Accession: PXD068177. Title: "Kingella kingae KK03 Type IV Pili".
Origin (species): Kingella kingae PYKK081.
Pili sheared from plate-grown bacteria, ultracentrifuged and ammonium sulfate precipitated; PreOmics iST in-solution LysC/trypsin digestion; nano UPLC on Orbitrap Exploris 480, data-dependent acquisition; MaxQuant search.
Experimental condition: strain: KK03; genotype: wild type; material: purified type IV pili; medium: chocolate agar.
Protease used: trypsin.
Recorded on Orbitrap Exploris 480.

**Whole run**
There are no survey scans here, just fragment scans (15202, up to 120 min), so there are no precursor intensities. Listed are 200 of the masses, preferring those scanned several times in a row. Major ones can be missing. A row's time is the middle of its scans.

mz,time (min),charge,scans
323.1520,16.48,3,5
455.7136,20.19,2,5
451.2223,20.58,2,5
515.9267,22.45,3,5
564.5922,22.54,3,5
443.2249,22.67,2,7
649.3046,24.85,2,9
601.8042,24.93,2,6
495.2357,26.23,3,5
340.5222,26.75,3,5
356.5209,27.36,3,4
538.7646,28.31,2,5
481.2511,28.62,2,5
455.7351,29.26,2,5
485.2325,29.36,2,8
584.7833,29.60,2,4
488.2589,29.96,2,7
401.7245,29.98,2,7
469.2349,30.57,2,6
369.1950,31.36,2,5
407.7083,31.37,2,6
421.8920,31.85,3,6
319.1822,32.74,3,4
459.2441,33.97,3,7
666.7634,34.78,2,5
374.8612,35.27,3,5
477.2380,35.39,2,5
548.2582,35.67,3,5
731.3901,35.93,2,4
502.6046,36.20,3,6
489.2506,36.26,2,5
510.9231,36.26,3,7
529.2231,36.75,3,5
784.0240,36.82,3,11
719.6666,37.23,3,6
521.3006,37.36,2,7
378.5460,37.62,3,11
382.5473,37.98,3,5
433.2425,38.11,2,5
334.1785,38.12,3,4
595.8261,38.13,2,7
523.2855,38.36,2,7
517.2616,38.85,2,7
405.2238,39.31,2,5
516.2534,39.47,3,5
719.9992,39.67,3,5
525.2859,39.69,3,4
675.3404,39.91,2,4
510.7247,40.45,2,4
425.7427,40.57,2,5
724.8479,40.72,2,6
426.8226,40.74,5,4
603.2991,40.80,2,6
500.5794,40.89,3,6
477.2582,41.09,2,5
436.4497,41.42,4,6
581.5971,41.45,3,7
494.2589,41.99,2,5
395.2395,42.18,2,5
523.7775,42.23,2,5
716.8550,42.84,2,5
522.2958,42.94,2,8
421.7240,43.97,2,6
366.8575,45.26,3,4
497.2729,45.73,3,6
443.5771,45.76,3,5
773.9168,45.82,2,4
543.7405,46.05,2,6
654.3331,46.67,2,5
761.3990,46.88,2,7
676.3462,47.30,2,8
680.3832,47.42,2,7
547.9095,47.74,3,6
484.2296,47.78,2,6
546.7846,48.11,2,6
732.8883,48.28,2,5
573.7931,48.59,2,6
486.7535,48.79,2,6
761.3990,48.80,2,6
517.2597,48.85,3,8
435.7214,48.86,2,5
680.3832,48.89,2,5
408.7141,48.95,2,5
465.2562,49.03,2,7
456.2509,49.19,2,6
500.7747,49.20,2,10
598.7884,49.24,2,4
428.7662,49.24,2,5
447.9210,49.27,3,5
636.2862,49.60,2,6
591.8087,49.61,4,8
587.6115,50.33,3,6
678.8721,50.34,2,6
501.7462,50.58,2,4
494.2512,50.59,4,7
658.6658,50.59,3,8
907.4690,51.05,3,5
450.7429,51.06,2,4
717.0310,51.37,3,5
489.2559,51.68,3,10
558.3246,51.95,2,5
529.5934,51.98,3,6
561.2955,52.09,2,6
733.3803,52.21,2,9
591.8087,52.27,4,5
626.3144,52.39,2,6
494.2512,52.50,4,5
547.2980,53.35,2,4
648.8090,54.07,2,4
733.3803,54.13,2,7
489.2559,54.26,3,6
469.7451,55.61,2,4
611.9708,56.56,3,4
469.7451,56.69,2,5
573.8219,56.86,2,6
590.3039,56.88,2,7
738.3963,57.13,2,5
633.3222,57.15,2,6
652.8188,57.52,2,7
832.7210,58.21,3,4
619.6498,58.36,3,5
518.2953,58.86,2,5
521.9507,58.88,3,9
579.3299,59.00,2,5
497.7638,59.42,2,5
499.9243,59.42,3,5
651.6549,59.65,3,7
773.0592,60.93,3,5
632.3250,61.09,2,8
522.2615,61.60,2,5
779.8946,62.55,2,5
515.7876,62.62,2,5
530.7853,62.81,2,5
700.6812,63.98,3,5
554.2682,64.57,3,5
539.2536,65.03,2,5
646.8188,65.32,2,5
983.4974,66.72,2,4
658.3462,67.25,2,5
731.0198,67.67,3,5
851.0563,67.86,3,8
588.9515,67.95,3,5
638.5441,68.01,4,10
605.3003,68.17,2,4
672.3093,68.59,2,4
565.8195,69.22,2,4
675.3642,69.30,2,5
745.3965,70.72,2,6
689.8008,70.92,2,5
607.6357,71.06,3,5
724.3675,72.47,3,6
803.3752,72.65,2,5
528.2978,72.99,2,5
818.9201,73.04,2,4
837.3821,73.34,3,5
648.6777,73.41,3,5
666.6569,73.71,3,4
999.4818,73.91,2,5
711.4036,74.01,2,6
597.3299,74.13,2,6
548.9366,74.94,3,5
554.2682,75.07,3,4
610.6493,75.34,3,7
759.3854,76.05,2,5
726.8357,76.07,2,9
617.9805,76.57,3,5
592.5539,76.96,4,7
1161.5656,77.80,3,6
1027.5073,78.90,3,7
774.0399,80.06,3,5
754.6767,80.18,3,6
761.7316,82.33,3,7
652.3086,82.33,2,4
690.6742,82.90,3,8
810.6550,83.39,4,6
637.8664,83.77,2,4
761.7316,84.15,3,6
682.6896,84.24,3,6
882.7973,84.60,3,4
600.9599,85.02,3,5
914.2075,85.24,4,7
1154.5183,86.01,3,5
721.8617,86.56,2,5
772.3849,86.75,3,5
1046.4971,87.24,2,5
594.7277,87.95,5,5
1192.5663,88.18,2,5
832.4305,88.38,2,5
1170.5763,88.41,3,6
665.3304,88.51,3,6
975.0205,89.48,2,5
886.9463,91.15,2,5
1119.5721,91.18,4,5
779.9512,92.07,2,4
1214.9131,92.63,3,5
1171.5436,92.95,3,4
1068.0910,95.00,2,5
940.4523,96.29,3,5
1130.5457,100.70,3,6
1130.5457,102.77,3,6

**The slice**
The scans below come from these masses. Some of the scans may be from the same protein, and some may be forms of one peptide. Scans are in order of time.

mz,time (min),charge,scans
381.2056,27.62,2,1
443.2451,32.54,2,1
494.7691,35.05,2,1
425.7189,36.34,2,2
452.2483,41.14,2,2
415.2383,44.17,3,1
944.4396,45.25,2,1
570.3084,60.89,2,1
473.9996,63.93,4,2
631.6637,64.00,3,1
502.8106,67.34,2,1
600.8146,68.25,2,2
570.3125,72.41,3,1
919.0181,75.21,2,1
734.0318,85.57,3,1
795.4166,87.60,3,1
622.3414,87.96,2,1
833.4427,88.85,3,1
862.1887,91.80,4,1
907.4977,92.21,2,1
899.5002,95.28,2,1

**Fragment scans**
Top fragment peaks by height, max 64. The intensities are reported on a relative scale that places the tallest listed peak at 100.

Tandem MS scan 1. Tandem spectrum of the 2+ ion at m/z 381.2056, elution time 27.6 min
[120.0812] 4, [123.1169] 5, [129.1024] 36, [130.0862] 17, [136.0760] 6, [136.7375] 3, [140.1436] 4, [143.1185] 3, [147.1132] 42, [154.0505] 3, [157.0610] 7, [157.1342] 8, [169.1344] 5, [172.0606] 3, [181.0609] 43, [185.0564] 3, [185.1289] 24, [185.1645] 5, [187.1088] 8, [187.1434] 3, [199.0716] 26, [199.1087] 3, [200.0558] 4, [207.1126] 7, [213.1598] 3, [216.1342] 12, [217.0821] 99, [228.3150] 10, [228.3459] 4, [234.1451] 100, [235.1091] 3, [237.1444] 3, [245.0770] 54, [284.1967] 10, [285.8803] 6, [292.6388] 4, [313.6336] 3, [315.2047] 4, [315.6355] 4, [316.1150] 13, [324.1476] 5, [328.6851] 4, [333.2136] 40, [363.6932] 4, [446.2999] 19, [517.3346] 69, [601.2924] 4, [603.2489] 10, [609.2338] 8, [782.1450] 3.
Leading candidate: DEALVSK - firm
From: ABC transporter arginine-binding protein (artI_2, A0AAX2J1X4)
Peak annotations: 234.15 (y2) | 217.08 (a2) | 517.33 (y5) | 245.08 (b2) | 147.11 (y1) | 333.21 (y3) | 129.10 (y1-H2O) | 185.13 (int. AL) | 446.30 (y4) | 130.09 (y1-NH3) | 316.12 (b3) | 216.13 (y2-H2O) | 284.20 (int. ALV) | 157.13 (int. AL-CO) | 187.11 (int. VS) | 185.16 (int. LV-CO) | 315.20 (y3-H2O) | 213.16 (int. LV)

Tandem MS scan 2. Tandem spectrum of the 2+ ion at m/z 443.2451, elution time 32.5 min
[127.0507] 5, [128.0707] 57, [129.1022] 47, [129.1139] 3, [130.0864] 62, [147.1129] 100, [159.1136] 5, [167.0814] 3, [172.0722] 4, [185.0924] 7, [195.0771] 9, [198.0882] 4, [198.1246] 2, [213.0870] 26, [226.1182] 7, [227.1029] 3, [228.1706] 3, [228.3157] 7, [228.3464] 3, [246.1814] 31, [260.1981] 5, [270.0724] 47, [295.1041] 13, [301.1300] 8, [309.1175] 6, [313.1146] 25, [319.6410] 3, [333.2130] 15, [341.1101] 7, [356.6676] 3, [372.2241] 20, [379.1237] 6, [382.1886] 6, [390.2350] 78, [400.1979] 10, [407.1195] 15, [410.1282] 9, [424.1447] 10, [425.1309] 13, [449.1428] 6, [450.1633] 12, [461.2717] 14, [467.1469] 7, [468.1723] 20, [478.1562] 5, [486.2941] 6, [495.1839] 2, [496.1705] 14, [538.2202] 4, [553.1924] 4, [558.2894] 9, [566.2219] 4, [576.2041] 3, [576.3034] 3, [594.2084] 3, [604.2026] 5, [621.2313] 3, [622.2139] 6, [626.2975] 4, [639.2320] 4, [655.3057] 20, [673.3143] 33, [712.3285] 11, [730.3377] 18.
Leading candidate: HYVPEIK - good
From: 2',3'-cyclic-nucleotide 2'-phosphodiesterase/3'-nucleotidase (cpdB, A0AAX2J2Q8)
Peak annotations: 147.11 (y1) | 130.09 (y1-NH3) | 129.10 (y1-H2O) | 400.20 (b3) | 301.13 (b2) | 382.19 (b3-H2O) | 486.29 (y4) | 260.20 (y2) | 626.30 (b5)

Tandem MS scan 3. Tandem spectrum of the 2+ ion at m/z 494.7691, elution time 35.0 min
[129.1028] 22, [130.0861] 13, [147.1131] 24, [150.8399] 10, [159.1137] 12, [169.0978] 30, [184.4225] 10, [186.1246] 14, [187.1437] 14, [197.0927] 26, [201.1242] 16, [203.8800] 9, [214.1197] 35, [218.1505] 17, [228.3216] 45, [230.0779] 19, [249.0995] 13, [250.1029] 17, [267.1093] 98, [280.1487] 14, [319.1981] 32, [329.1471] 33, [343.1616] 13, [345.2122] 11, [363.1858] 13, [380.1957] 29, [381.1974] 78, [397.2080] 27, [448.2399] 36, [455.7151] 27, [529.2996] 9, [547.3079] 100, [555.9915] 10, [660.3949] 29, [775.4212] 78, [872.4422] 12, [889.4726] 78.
Leading candidate: VNDIVETAK - firm
From: 2',3'-cyclic-nucleotide 2'-phosphodiesterase/3'-nucleotidase (cpdB, A0AAX2J2Q8)
Peak annotations: 547.31 (y5) | 775.42 (y7) | 889.47 (y8) | 448.24 (y4) | 214.12 (b2) | 329.15 (b3) | 319.20 (y3) | 660.39 (y6) | 197.09 (b2-NH3) | 147.11 (y1) | 129.10 (y1-H2O) | 230.08 (int. ND) | 218.15 (y2) | 201.12 (y2-NH3) | 186.12 (a2) | 130.09 (y1-NH3) | 343.16 (int. NDI) | 872.44 (y8-NH3) | 529.30 (y5-H2O)

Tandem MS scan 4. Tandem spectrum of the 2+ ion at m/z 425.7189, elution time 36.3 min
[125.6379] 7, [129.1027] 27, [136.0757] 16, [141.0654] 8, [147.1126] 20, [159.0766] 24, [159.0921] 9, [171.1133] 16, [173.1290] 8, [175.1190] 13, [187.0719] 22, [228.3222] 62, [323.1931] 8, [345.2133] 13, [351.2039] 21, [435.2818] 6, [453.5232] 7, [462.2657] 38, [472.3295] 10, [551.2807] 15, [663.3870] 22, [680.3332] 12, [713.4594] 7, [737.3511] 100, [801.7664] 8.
Leading candidate: IGEAEGFK - firm
From: ABC transporter arginine-binding protein (artI_2, A0AAX2J1X4)
Peak annotations: 737.35 (y7) | 129.10 (y1-H2O) | 351.20 (y3) | 147.11 (y1) | 171.11 (b2) | 551.28 (y5) | 680.33 (y6)

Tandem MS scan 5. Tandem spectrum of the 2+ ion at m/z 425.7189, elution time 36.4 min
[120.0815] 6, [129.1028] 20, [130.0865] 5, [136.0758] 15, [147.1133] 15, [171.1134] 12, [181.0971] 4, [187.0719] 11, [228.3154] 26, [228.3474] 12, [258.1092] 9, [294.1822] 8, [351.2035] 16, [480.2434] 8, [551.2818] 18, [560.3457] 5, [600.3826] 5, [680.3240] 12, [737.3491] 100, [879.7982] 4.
The same precursor as scan 4 and at about the same time. Shared peaks include scan 4's b2, y1, y3, y5, y6 and y7.
Leading candidate: IGEAEGFK - firm
From: ABC transporter arginine-binding protein (artI_2, A0AAX2J1X4)
Peak annotations: 737.35 (y7) | 129.10 (y1-H2O) | 551.28 (y5) | 351.20 (y3) | 147.11 (y1) | 171.11 (b2) | 680.32 (y6) | 187.07 (int. GE) | 258.11 (int. GEA) | 480.24 (y4) | 294.18 (y2) | 120.08 (immonium F) | 130.09 (y1-NH3)

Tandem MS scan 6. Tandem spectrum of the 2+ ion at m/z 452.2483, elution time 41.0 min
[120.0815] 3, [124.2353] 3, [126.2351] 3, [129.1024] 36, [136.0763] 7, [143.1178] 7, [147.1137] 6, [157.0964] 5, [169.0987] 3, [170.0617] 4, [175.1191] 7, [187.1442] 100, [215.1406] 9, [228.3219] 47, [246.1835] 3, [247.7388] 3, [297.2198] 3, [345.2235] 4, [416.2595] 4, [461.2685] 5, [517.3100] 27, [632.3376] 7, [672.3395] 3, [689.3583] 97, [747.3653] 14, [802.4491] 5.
Leading candidate: TLGDTAGLR - firm
From: ABC transporter arginine-binding protein (artI_2, A0AAX2J1X4)
Peak annotations: 187.14 (a2) | 689.36 (y7) | 517.31 (y5) | 215.14 (b2) | 632.34 (y6) | 175.12 (y1) | 802.45 (y8) | 345.22 (y3) | 416.26 (y4) | 672.34 (y7-NH3)

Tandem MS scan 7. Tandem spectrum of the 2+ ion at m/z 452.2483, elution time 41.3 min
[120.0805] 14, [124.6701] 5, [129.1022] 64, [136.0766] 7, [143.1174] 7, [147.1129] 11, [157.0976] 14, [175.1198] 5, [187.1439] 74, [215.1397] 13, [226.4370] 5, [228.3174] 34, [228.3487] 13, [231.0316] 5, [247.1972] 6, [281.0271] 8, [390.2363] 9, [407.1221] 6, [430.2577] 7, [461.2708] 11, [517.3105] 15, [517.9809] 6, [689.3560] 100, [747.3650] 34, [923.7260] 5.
Same precursor as scan 6 and at about the same time. The peaks in common include scan 6's b2, y1, y5 and y7.
Leading candidate: TLGDTAGLR - good
From: ABC transporter arginine-binding protein (artI_2, A0AAX2J1X4)
Peak annotations: 689.36 (y7) | 187.14 (a2) | 517.31 (y5) | 215.14 (b2) | 175.12 (y1)

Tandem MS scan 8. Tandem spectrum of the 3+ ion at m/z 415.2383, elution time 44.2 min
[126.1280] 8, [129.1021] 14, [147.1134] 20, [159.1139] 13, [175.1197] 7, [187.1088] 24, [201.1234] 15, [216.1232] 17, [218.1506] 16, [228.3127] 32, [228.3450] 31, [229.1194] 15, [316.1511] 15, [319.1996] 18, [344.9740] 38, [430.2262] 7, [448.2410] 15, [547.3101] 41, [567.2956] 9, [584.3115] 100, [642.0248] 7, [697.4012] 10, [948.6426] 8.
Against scan 3, the neutral mass is about 255.17 Da heavier. The peaks in common include scan 3's y1, y2, y3, y4 and y5. Moved by the same mass: scan 3's b3 to 584.31 (b5 here).
Leading candidate: VRVNDIVETAK - firm
From: 2',3'-cyclic-nucleotide 2'-phosphodiesterase/3'-nucleotidase (cpdB, A0AAX2J2Q8)
Peak annotations: 584.31 (b5) | 547.31 (y5) | 147.11 (y1) | 319.20 (y3) | 218.15 (y2) | 201.12 (y2-NH3) | 448.24 (y4) | 229.12 (int. DI) | 129.10 (y1-H2O) | 697.40 (b6) | 567.30 (b5-NH3) | 430.23 (y4-H2O)

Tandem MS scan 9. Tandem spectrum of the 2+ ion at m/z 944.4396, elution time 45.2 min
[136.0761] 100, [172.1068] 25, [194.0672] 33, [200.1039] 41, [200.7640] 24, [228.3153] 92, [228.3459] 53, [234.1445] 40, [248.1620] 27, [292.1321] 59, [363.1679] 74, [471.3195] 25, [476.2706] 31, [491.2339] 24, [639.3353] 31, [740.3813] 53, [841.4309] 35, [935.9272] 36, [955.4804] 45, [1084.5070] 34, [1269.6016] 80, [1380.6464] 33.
Leading candidate: QAYQQGQENTTYELSK - firm
From: 2',3'-cyclic-nucleotide 2'-phosphodiesterase/3'-nucleotidase (cpdB, A0AAX2J2Q8)
Peak annotations: 136.08 (immonium Y) | 1269.60 (y11) | 363.17 (b3) | 292.13 (int. YQ) | 740.38 (y6) | 955.48 (y8) | 200.10 (b2) | 234.14 (y2) | 935.93 (prec-NH3++) | 841.43 (y7) | 1084.51 (y9) | 1380.65 (y12-NH3) | 639.34 (y5) | 476.27 (y4) | 172.11 (a2) | 491.23 (b4)

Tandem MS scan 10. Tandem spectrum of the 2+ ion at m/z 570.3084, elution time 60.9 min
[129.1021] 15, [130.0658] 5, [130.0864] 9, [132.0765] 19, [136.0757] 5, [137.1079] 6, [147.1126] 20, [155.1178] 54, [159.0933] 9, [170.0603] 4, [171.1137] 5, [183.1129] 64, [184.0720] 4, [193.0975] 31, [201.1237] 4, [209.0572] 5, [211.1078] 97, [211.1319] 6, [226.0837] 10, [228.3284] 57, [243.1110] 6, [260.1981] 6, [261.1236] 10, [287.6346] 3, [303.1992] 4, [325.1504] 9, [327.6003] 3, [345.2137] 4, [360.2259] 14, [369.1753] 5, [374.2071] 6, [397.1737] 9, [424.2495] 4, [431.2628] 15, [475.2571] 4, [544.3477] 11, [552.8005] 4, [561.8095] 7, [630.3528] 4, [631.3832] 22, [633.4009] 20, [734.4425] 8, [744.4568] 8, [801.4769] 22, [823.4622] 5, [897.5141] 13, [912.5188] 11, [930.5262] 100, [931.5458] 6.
Leading candidate: NQYTPYIIK - good
From: 2',3'-cyclic-nucleotide 2'-phosphodiesterase/3'-nucleotidase (cpdB, A0AAX2J2Q8)
Peak annotations: 633.40 (y5) | 147.11 (y1) | 129.10 (y1-H2O) | 897.51 (y7) | 226.08 (b2-NH3) | 130.09 (y1-NH3) | 734.44 (y6) | 260.20 (y2) | 243.11 (b2) | 136.08 (immonium Y)

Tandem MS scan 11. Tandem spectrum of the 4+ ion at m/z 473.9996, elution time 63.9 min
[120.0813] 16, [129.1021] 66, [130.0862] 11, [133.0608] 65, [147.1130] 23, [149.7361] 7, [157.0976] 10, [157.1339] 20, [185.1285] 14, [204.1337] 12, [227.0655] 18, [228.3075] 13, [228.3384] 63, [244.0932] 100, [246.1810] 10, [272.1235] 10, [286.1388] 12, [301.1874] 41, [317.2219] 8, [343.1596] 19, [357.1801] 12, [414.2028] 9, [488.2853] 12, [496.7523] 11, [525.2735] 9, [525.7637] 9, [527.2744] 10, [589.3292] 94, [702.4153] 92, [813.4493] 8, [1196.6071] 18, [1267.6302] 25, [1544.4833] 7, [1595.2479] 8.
Leading candidate: IAGVDAVAFGHAHAQFPGK - firm
From: 2',3'-cyclic-nucleotide 2'-phosphodiesterase/3'-nucleotidase (cpdB, A0AAX2J2Q8)
Peak annotations: 129.10 (y1-H2O) | 301.19 (y3) | 1267.63 (y12) | 147.11 (y1) | 157.13 (a2) | 343.16 (int. AGVD) | 1196.61 (y11) | 120.08 (immonium F) | 185.13 (b2) | 286.14 (int. VDA) | 204.13 (y2) | 496.75 (y9++) | 130.09 (y1-NH3) | 527.27 (b6) | 272.12 (int. GVD) | 525.27 (y10++)
Another precursor seems to contribute: DQITGNAVK (2+, m/z 473.25): 244.09 (b2) | 246.18 (y2) | 357.18 (b3) | 488.29 (y5) | 589.33 (y6) | 702.42 (y7)

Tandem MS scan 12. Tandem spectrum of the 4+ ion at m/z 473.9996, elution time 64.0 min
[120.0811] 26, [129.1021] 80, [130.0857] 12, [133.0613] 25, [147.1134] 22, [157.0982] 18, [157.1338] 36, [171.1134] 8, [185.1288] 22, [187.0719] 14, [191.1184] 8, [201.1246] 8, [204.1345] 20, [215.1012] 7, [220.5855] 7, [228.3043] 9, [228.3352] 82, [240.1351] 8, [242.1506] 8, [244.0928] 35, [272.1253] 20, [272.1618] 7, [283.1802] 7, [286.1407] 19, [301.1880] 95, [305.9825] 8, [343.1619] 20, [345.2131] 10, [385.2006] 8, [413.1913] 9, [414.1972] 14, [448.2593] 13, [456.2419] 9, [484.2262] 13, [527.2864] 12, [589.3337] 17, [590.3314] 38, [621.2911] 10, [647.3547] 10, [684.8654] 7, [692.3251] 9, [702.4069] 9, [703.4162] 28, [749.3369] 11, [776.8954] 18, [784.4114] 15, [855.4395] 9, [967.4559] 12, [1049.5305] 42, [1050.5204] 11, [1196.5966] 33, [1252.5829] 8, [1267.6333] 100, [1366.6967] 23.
Same precursor as scan 11 and at about the same time. The peaks in common include scan 11's b2, b6, y1, y2, y3, y11 and y12.
Leading candidate: IAGVDAVAFGHAHAQFPGK - firm
From: 2',3'-cyclic-nucleotide 2'-phosphodiesterase/3'-nucleotidase (cpdB, A0AAX2J2Q8)
Peak annotations: 1267.63 (y12) | 301.19 (y3) | 129.10 (y1-H2O) | 1049.53 (y10) | 157.13 (a2) | 1196.60 (y11) | 120.08 (immonium F) | 1366.70 (y13) | 147.11 (y1) | 185.13 (b2) | 343.16 (int. AGVD) | 272.13 (int. GVD) | 204.13 (y2) | 286.14 (int. VDA) | 776.90 (y15++) | 157.10 (int. GV) | 784.41 (y7) | 187.07 (int. DA) | 448.26 (y4) | 130.09 (y1-NH3) | 527.29 (b6) | 647.35 (y6) | 413.19 (int. AFGH) | 855.44 (y8) | 456.24 (b5) | 242.15 (b3) | 171.11 (int. AV) | 215.10 (int. VD)

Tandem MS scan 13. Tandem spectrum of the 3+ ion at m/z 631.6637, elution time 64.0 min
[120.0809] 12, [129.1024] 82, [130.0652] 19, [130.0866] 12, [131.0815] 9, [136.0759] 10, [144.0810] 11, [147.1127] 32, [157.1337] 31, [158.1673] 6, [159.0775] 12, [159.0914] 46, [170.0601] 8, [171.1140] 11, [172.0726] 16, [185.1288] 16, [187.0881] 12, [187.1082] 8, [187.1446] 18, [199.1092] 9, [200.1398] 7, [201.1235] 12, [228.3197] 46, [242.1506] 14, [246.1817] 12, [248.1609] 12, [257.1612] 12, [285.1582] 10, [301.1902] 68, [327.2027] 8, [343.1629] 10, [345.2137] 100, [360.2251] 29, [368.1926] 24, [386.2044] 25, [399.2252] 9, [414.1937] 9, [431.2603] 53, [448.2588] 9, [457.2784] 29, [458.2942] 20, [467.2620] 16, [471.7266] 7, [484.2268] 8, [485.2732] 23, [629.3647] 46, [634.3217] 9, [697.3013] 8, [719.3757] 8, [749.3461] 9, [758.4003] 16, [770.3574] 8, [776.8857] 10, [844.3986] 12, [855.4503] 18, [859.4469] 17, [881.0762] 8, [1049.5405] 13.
Same neutral mass as scan 11, in a different charge state and at about the same time. Shared peaks include that scan's b2, y1 and y3.
Leading candidate: IAGVDAVAFGHAHAQFPGK - firm
From: 2',3'-cyclic-nucleotide 2'-phosphodiesterase/3'-nucleotidase (cpdB, A0AAX2J2Q8)
Peak annotations: 129.10 (y1-H2O) | 301.19 (y3) | 147.11 (y1) | 157.13 (a2) | 855.45 (y8) | 185.13 (b2) | 242.15 (b3) | 1049.54 (y10) | 120.08 (immonium F) | 130.09 (y1-NH3) | 343.16 (int. AGVD) | 776.89 (y15++) | 448.26 (y4) | 634.32 (y12++) | 719.38 (y14++) | 187.11 (y2-NH3)

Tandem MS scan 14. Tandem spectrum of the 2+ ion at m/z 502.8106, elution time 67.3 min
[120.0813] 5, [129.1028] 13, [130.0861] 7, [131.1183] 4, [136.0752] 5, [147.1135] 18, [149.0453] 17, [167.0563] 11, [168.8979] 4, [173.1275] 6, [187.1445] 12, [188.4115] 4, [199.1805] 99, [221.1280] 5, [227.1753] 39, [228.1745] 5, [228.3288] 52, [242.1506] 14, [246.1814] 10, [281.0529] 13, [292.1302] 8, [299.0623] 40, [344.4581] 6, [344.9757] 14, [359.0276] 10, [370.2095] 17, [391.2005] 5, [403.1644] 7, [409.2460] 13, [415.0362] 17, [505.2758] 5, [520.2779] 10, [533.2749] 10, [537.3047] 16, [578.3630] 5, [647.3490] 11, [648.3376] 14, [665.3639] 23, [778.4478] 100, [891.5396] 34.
Leading candidate: LLLQQYVK - firm
From: ABC transporter arginine-binding protein (artI_2, A0AAX2J1X4)
Peak annotations: 778.45 (y6) | 199.18 (a2) | 227.18 (b2) | 891.54 (y7) | 665.36 (y5) | 147.11 (y1) | 370.21 (int. LQQ) | 537.30 (y4) | 648.34 (y5-NH3) | 242.15 (int. LQ) | 129.10 (y1-H2O) | 409.25 (y3) | 246.18 (y2) | 533.27 (int. LQQY) | 520.28 (y4-NH3) | 292.13 (int. QY) | 130.09 (y1-NH3) | 391.20 (int. QYV) | 578.36 (b5-H2O) | 136.08 (immonium Y)

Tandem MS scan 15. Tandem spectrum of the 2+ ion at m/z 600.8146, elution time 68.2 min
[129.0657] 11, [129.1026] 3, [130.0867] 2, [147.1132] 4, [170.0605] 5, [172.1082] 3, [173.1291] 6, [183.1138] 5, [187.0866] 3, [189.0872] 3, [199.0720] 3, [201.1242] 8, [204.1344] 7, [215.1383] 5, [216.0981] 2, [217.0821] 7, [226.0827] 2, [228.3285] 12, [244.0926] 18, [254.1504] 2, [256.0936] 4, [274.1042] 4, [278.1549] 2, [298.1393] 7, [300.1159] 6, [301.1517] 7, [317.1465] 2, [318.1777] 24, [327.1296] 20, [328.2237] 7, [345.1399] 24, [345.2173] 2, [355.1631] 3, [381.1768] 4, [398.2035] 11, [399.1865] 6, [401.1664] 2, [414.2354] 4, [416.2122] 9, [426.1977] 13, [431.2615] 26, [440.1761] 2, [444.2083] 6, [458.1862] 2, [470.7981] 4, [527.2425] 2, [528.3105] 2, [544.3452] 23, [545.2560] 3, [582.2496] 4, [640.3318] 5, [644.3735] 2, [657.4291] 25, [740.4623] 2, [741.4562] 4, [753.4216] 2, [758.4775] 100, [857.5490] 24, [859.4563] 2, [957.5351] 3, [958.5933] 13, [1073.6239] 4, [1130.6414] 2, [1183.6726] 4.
Leading candidate: NEVDVILQDR - good
From: ABC transporter arginine-binding protein (artI_2, A0AAX2J1X4)
Peak annotations: 244.09 (b2) | 957.54 (y8) | 644.37 (y5) | 216.10 (a2) | 458.19 (b4) | 440.18 (b4-H2O) | 226.08 (b2-H2O)
Another precursor seems to contribute: AGDTVTLIINGK (2+, m/z 601.34): 129.07 (b2) | 147.11 (y1) | 204.13 (y2) | 318.18 (y3) | 345.14 (b4) | 431.26 (y4) | 444.21 (b5) | 544.35 (y5) | 545.26 (b6) | 657.43 (y6) | 758.48 (y7) | 857.55 (y8) | 958.59 (y9) | 1073.62 (y10) | 1130.64 (y11)

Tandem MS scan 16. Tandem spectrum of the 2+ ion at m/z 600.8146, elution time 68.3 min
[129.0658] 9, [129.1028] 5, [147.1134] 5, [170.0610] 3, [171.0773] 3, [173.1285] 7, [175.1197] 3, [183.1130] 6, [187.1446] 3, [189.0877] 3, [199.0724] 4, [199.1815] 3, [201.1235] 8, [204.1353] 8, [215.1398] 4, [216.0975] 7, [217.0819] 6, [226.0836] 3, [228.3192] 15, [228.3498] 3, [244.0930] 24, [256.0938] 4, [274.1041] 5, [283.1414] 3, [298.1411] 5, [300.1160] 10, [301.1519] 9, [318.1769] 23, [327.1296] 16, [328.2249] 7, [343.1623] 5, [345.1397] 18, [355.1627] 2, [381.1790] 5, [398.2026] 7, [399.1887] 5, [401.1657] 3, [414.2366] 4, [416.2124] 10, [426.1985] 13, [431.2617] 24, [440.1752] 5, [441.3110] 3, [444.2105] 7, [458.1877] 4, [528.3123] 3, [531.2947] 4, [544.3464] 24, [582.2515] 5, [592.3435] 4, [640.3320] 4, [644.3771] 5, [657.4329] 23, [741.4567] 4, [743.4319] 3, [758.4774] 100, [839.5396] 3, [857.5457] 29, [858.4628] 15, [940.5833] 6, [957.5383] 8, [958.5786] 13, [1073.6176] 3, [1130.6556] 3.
The same precursor as scan 15 and at about the same time. The peaks in common include that scan's b2, b4, y5 and y8.
Leading candidate: NEVDVILQDR - good
From: ABC transporter arginine-binding protein (artI_2, A0AAX2J1X4)
Peak annotations: 244.09 (b2) | 858.46 (y7) | 957.54 (y8) | 216.10 (a2) | 644.38 (y5) | 440.18 (b4-H2O) | 343.16 (b3) | 458.19 (b4) | 531.29 (y4) | 226.08 (b2-H2O) | 743.43 (y6) | 175.12 (y1)
Another precursor seems to contribute: AGDTVTLIINGK (2+, m/z 601.34): 129.07 (b2) | 147.11 (y1) | 204.14 (y2) | 318.18 (y3) | 345.14 (b4) | 431.26 (y4) | 444.21 (b5) | 544.35 (y5) | 657.43 (y6) | 758.48 (y7) | 857.55 (y8) | 1073.62 (y10)

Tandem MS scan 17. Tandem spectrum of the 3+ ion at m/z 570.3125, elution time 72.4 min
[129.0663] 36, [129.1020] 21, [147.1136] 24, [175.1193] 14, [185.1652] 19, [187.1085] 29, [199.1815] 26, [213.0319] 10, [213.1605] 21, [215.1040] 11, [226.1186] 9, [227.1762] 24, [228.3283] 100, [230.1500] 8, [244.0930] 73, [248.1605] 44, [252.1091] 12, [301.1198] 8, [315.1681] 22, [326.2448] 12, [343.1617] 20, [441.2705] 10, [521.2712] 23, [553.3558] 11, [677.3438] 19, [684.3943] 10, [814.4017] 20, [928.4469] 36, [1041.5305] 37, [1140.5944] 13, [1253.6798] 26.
Leading candidate: GADVIIVLNHSGLGDTK - firm
From: 2',3'-cyclic-nucleotide 2'-phosphodiesterase/3'-nucleotidase (cpdB, A0AAX2J2Q8)
Peak annotations: 244.09 (b3) | 248.16 (y2) | 1041.53 (y10) | 129.07 (b2) | 928.45 (y9) | 187.11 (int. DV-CO) | 1253.68 (y12) | 199.18 (int. II-CO) | 147.11 (y1) | 227.18 (int. II) | 521.27 (y10++) | 315.17 (a4) | 213.16 (int. VI) | 129.10 (y1-H2O) | 814.40 (y8) | 343.16 (b4) | 677.34 (y7) | 185.17 (int. VI-CO) | 1140.59 (y11) | 252.11 (int. NH) | 326.24 (int. VII) | 215.10 (int. DV) | 441.27 (int. DVII) | 230.15 (y2-H2O)

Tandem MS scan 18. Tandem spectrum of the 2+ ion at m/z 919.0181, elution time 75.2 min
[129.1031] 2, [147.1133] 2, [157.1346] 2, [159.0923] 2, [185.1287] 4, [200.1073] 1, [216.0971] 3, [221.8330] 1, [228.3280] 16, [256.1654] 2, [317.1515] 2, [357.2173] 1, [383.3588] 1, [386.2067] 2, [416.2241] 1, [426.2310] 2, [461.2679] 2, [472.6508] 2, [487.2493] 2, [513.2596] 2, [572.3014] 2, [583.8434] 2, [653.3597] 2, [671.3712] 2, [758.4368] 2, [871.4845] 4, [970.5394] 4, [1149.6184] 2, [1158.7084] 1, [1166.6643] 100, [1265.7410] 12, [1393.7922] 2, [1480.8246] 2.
Leading candidate: ALATSQVPVVNANIVNAR - good
From: 2',3'-cyclic-nucleotide 2'-phosphodiesterase/3'-nucleotidase (cpdB, A0AAX2J2Q8)
Peak annotations: 1166.66 (y11) | 1265.74 (y12) | 871.48 (y8) | 185.13 (b2) | 970.54 (y9) | 216.10 (int. SQ) | 671.37 (b7) | 1480.82 (y14) | 572.30 (b6) | 1393.79 (y13) | 157.13 (a2) | 653.36 (b7-H2O) | 583.84 (y11++) | 256.17 (b3) | 1149.62 (y11-NH3) | 426.23 (b5-H2O) | 357.22 (b4)

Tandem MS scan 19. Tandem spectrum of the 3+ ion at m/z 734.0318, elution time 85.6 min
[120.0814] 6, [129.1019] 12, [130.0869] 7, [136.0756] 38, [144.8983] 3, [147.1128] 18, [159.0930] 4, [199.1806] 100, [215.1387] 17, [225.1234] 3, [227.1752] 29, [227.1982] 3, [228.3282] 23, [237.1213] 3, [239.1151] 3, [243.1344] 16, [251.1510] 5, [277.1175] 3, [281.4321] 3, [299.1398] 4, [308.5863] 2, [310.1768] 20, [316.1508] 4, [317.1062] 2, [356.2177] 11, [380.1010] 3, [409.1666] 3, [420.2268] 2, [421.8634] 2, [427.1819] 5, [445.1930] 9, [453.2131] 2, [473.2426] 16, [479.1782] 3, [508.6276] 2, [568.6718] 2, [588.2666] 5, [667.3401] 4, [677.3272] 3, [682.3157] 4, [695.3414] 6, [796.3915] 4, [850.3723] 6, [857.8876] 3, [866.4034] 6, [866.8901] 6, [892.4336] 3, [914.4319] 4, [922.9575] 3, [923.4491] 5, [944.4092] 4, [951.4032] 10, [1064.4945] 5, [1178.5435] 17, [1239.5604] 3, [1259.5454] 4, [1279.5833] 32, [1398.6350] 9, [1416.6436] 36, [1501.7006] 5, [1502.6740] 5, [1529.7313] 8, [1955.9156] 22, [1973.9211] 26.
Leading candidate: IIEISDIHTNLTDFDYYK - firm
From: 2',3'-cyclic-nucleotide 2'-phosphodiesterase/3'-nucleotidase (cpdB, A0AAX2J2Q8)
Peak annotations: 199.18 (a2) | 136.08 (immonium Y) | 1416.64 (y11) | 1279.58 (y10) | 227.18 (b2) | 1973.92 (y16) | 1955.92 (y16-H2O) | 310.18 (y2) | 147.11 (y1) | 215.14 (int. LT) | 1178.54 (y9) | 243.13 (int. IE) | 473.24 (y3) | 129.10 (y1-H2O) | 356.22 (b3) | 951.40 (y7) | 445.19 (int. EISD) | 1398.64 (y11-H2O) | 1529.73 (y12) | 130.09 (y1-NH3) | 866.40 (y14++) | 120.08 (immonium F) | 850.37 (y6) | 1064.49 (y8) | 588.27 (y4) | 251.15 (int. IH) | 914.43 (y15-NH3++) | 316.15 (int. ISD) | 857.89 (y14-NH3++) | 239.12 (int. HT) | 237.12 (y3++) | 225.12 (int. IE-H2O) | 479.18 (int. TDFD) | 453.21 (int. SDIH)

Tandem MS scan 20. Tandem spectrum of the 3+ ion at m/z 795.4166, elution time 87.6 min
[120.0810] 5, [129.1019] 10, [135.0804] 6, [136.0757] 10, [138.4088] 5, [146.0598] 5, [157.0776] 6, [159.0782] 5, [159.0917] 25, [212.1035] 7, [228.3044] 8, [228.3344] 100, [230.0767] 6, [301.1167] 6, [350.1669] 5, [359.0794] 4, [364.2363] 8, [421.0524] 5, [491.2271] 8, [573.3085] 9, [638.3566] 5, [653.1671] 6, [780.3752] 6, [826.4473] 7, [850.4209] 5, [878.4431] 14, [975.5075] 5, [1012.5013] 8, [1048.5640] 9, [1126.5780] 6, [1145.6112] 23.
Leading candidate: LHIVAYEADNLPEAQLVMVMK - good
From: ABC transporter arginine-binding protein (artI_2, A0AAX2J1X4)
Peak annotations: 1145.61 (y10) | 129.10 (y1-H2O) | 136.08 (immonium Y) | 573.31 (y10++) | 1048.56 (y9) | 364.24 (b3) | 1012.50 (b9) | 826.45 (b7) | 301.12 (int. ADN) | 638.36 (int. PEAQLV)

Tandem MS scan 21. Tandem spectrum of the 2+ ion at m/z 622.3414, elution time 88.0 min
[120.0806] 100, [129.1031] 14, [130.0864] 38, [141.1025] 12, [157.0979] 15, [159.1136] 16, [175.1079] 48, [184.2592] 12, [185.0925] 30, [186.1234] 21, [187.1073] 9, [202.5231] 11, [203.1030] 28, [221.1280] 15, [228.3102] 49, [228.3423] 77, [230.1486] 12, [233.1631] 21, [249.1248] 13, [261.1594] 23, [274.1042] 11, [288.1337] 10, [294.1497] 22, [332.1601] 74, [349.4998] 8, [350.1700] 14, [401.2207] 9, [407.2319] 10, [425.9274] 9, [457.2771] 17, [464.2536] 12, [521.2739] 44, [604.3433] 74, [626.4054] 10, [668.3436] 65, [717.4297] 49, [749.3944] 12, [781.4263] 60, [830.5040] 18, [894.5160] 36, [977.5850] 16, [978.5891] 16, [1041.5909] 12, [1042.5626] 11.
Leading candidate: TTFLLFGGLM(ox)K - firm
From: ABC transporter arginine-binding protein (artI_2, A0AAX2J1X4)
Peak annotations: 120.08 (immonium F) | 604.34 (y6-CH4SO) | 332.16 (b3-H2O) | 668.34 (y6) | 781.43 (y7) | 717.43 (y7-CH4SO) | 175.11 (a2) | 521.27 (y5) | 130.09 (y1-NH3) | 894.52 (y8) | 185.09 (b2-H2O) | 203.10 (b2) | 261.16 (int. FL) | 294.15 (y2) | 233.16 (int. FL-CO) | 457.28 (y5-CH4SO) | 978.59 (y9-CH4SO isotope) | 977.59 (y9-CH4SO) | 221.13 (int. TF-CO) | 350.17 (b3) | 129.10 (y1-H2O) | 249.12 (int. TF) | 230.15 (y2-CH4SO) | 1041.59 (y9) | 464.25 (y4) | 407.23 (y3)

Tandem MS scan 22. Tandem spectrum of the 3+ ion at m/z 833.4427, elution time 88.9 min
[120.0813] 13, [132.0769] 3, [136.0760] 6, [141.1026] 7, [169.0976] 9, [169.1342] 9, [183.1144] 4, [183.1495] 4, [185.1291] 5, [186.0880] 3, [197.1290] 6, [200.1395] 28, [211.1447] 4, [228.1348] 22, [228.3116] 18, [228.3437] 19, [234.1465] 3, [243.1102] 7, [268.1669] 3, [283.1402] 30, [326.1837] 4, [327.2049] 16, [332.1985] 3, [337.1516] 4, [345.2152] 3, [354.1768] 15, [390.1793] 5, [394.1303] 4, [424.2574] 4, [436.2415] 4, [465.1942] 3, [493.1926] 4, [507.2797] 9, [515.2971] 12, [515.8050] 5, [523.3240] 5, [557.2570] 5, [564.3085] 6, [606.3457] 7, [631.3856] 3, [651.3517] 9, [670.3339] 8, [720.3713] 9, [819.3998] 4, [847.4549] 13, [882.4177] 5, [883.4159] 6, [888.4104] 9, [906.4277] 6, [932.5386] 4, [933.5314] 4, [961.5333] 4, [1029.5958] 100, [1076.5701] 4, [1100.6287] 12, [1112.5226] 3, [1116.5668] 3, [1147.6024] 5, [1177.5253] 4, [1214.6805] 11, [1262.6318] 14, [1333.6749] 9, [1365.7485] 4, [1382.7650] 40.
Leading candidate: NLVDDYVSPLPANAPVINVATTSK - firm
From: ABC transporter arginine-binding protein (artI_2, A0AAX2J1X4)
Peak annotations: 1029.60 (y10) | 1382.77 (y14) | 283.14 (int. PAN) | 200.14 (a2) | 228.13 (b2) | 327.20 (b3) | 354.18 (int. PANA) | 1100.63 (y11) | 515.30 (y10++) | 1214.68 (y12) | 169.13 (int. PV-CO) | 169.10 (int. PA) | 888.41 (b8-H2O) | 507.28 (y5) | 141.10 (int. PA-CO) | 606.35 (y6) | 136.08 (immonium Y) | 197.13 (int. PV) | 906.43 (b8) | 557.26 (b5) | 523.32 (int. PVINV) | 211.14 (int. PL) | 493.19 (int. VDDY) | 436.24 (y4) | 819.40 (b7) | 183.15 (int. PL-CO) | 424.26 (int. PVIN) | 1365.75 (y14-NH3) | 932.54 (y9) | 1116.57 (b10) | 268.17 (int. APV) | 186.09 (int. AN) | 234.15 (y2)

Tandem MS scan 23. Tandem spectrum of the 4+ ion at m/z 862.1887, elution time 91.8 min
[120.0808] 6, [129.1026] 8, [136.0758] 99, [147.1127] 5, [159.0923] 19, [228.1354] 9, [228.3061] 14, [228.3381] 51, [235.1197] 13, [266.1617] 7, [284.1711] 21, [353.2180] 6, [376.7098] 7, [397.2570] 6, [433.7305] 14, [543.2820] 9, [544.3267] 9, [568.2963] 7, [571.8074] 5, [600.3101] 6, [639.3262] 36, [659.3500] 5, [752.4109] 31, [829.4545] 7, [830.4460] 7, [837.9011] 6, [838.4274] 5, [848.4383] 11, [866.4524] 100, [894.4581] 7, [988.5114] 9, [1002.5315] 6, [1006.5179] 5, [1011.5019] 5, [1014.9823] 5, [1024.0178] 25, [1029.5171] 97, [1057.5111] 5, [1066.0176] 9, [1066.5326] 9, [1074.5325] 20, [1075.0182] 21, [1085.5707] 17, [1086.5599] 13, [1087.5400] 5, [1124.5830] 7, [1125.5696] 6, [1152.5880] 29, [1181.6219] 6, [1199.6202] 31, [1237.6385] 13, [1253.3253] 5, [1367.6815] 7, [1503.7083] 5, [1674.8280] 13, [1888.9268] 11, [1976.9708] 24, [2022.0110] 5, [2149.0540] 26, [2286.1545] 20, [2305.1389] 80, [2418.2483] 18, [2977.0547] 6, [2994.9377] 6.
Leading candidate: HPAYVALNYLGVTASTLGNHEFNFGLDFLHK - firm
From: 2',3'-cyclic-nucleotide 2'-phosphodiesterase/3'-nucleotidase (cpdB, A0AAX2J2Q8)
Peak annotations: 866.45 (b8) | 136.08 (immonium Y) | 1029.52 (b9) | 639.33 (b6) | 752.41 (b7) | 1199.62 (b11) | 1152.59 (y21++) | 1024.02 (y18++) | 284.17 (y2) | 1074.53 (y19++) | 2286.15 (y21-H2O) | 433.73 (b8++) | 1237.64 (y10) | 1674.83 (y14) | 235.12 (b2) | 848.44 (b8-H2O) | 1888.93 (y16) | 228.14 (int. LN) | 1066.02 (y19-NH3++) | 544.33 (y4) | 129.10 (y1-H2O) | 266.16 (y2-H2O) | 1124.58 (b10-H2O) | 894.46 (y15++) | 829.45 (y7) | 376.71 (b7++) | 568.30 (b5) | 837.90 (y14++) | 397.26 (y3) | 120.08 (immonium F) | 1125.57 (b10-NH3) | 600.31 (b11++) | 1181.62 (b11-H2O) | 1011.50 (b9-H2O) | 659.35 (y5) | 571.81 (b10++) | 147.11 (y1) | 1014.98 (y18-H2O++)

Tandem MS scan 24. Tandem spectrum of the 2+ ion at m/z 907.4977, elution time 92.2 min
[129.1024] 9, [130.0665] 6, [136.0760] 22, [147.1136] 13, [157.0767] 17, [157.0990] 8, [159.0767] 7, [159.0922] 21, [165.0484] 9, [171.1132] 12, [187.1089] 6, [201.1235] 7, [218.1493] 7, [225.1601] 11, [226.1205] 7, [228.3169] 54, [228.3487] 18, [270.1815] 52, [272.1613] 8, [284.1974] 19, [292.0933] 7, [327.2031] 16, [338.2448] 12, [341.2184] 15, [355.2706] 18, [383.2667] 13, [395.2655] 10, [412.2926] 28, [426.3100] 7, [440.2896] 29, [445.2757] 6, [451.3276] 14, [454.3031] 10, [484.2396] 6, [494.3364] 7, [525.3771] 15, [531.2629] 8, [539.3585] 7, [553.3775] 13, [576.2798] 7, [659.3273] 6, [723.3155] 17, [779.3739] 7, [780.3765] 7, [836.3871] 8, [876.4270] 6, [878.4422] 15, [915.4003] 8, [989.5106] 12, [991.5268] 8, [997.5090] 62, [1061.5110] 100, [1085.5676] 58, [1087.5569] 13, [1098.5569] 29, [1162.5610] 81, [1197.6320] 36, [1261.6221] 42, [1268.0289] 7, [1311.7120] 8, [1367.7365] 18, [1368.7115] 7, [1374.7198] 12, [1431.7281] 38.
Leading candidate: VGILGLVTPQIM(ox)QWDK - firm
From: 2',3'-cyclic-nucleotide 2'-phosphodiesterase/3'-nucleotidase (cpdB, A0AAX2J2Q8)
Peak annotations: 1061.51 (y8) | 1162.56 (y9) | 997.51 (y8-CH4SO) | 270.18 (b3) | 1261.62 (y10) | 1431.73 (y12) | 1197.63 (y10-CH4SO) | 440.29 (b5) | 1098.56 (y9-CH4SO) | 412.29 (a5) | 159.09 (immonium W) | 284.20 (int. GIL) | 355.27 (a4) | 1367.74 (y12-CH4SO) | 723.32 (y5) | 525.38 (a6) | 341.22 (int. GILG) | 553.38 (b6) | 383.27 (b4) | 147.11 (y1) | 171.11 (int. GI) | 1374.72 (y11) | 129.10 (a2) | 836.39 (y6) | 531.26 (y8++) | 157.10 (b2) | 576.28 (y4) | 201.12 (int. VT) | 226.12 (int. PQ)

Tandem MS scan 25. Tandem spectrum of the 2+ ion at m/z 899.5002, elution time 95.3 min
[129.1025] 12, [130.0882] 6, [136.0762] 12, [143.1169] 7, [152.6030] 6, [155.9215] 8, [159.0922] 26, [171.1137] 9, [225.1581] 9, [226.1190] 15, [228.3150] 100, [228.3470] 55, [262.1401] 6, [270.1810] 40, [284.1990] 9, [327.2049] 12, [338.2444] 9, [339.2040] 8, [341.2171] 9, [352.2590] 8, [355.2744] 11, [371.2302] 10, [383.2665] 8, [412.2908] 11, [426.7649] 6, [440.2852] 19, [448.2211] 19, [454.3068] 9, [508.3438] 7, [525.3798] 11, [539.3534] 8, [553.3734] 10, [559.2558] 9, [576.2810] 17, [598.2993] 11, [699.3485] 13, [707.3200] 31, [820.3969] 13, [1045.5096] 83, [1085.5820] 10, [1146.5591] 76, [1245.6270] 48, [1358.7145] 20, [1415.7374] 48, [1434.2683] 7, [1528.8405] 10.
Against scan 24, this peptide measures about 16.00 Da lighter. The peaks in common include that scan's b3, b4, b5, b6 and y4. Shifted by that mass: scan 24's y5 to 707.32, y6 to 820.40, y8 to 1045.51, y9 to 1146.56, y10 to 1245.63.
Leading candidate: VGILGLVTPQIMQWDK - firm
From: 2',3'-cyclic-nucleotide 2'-phosphodiesterase/3'-nucleotidase (cpdB, A0AAX2J2Q8)
Peak annotations: 1045.51 (y8) | 1146.56 (y9) | 1415.74 (y12) | 1245.63 (y10) | 270.18 (b3) | 707.32 (y5) | 159.09 (immonium W) | 1358.71 (y11) | 448.22 (y3) | 440.29 (b5) | 576.28 (y4) | 226.12 (int. PQ) | 820.40 (y6) | 129.10 (a2) | 412.29 (a5) | 525.38 (a6) | 598.30 (int. PQIMQ) | 1528.84 (y13) | 553.37 (b6) | 371.23 (int. GLVT) | 284.20 (int. GIL) | 559.26 (y4-NH3) | 341.22 (int. GILG) | 171.11 (int. GI) | 383.27 (b4) | 339.20 (int. PQI) | 143.12 (int. GI-CO) | 262.14 (y2) | 130.09 (y1-NH3)

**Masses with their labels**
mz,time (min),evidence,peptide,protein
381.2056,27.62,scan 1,DEALVSK,ABC transporter arginine-binding protein (A0AAX2J1X4)
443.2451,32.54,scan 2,HYVPEIK,cpdB
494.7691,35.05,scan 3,VNDIVETAK,cpdB
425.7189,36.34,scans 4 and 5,IGEAEGFK,ABC transporter arginine-binding protein (A0AAX2J1X4)
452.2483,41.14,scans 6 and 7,TLGDTAGLR,ABC transporter arginine-binding protein (A0AAX2J1X4)
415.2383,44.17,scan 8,VRVNDIVETAK,cpdB
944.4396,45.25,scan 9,QAYQQGQENTTYELSK,cpdB
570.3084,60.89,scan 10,NQYTPYIIK,cpdB
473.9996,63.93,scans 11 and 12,IAGVDAVAFGHAHAQFPGK,cpdB
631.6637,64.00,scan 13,IAGVDAVAFGHAHAQFPGK,cpdB
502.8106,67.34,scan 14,LLLQQYVK,ABC transporter arginine-binding protein (A0AAX2J1X4)
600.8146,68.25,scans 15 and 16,NEVDVILQDR,ABC transporter arginine-binding protein (A0AAX2J1X4)
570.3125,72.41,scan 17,GADVIIVLNHSGLGDTK,cpdB
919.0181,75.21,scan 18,ALATSQVPVVNANIVNAR,cpdB
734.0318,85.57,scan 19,IIEISDIHTNLTDFDYYK,cpdB
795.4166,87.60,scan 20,LHIVAYEADNLPEAQLVMVMK,ABC transporter arginine-binding protein (A0AAX2J1X4)
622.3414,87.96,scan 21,TTFLLFGGLM(ox)K,ABC transporter arginine-binding protein (A0AAX2J1X4)
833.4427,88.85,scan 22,NLVDDYVSPLPANAPVINVATTSK,ABC transporter arginine-binding protein (A0AAX2J1X4)
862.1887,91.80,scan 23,HPAYVALNYLGVTASTLGNHEFNFGLDFLHK,cpdB
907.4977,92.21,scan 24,VGILGLVTPQIM(ox)QWDK,cpdB
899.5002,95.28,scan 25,VGILGLVTPQIMQWDK,cpdB

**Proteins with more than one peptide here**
- Scans 1, 4, 5, 6, 7, 14, 15, 16, 20, 21 and 22: 8 peptides of ABC transporter arginine-binding protein (artI_2, A0AAX2J1X4). These scans cover residues 52-75, 99-106, 160-166, 169-177, 204-232 and 239-259 of its 295 residues.
- Scans 2, 3, 8, 9, 10, 11, 12, 13, 17, 18, 19, 23, 24 and 25: 11 peptides of 2',3'-cyclic-nucleotide 2'-phosphodiesterase/3'-nucleotidase (cpdB, A0AAX2J2Q8). These scans cover residues 27-44, 99-147, 151-159, 175-190, 197-214 and 217-268 of its 651 residues.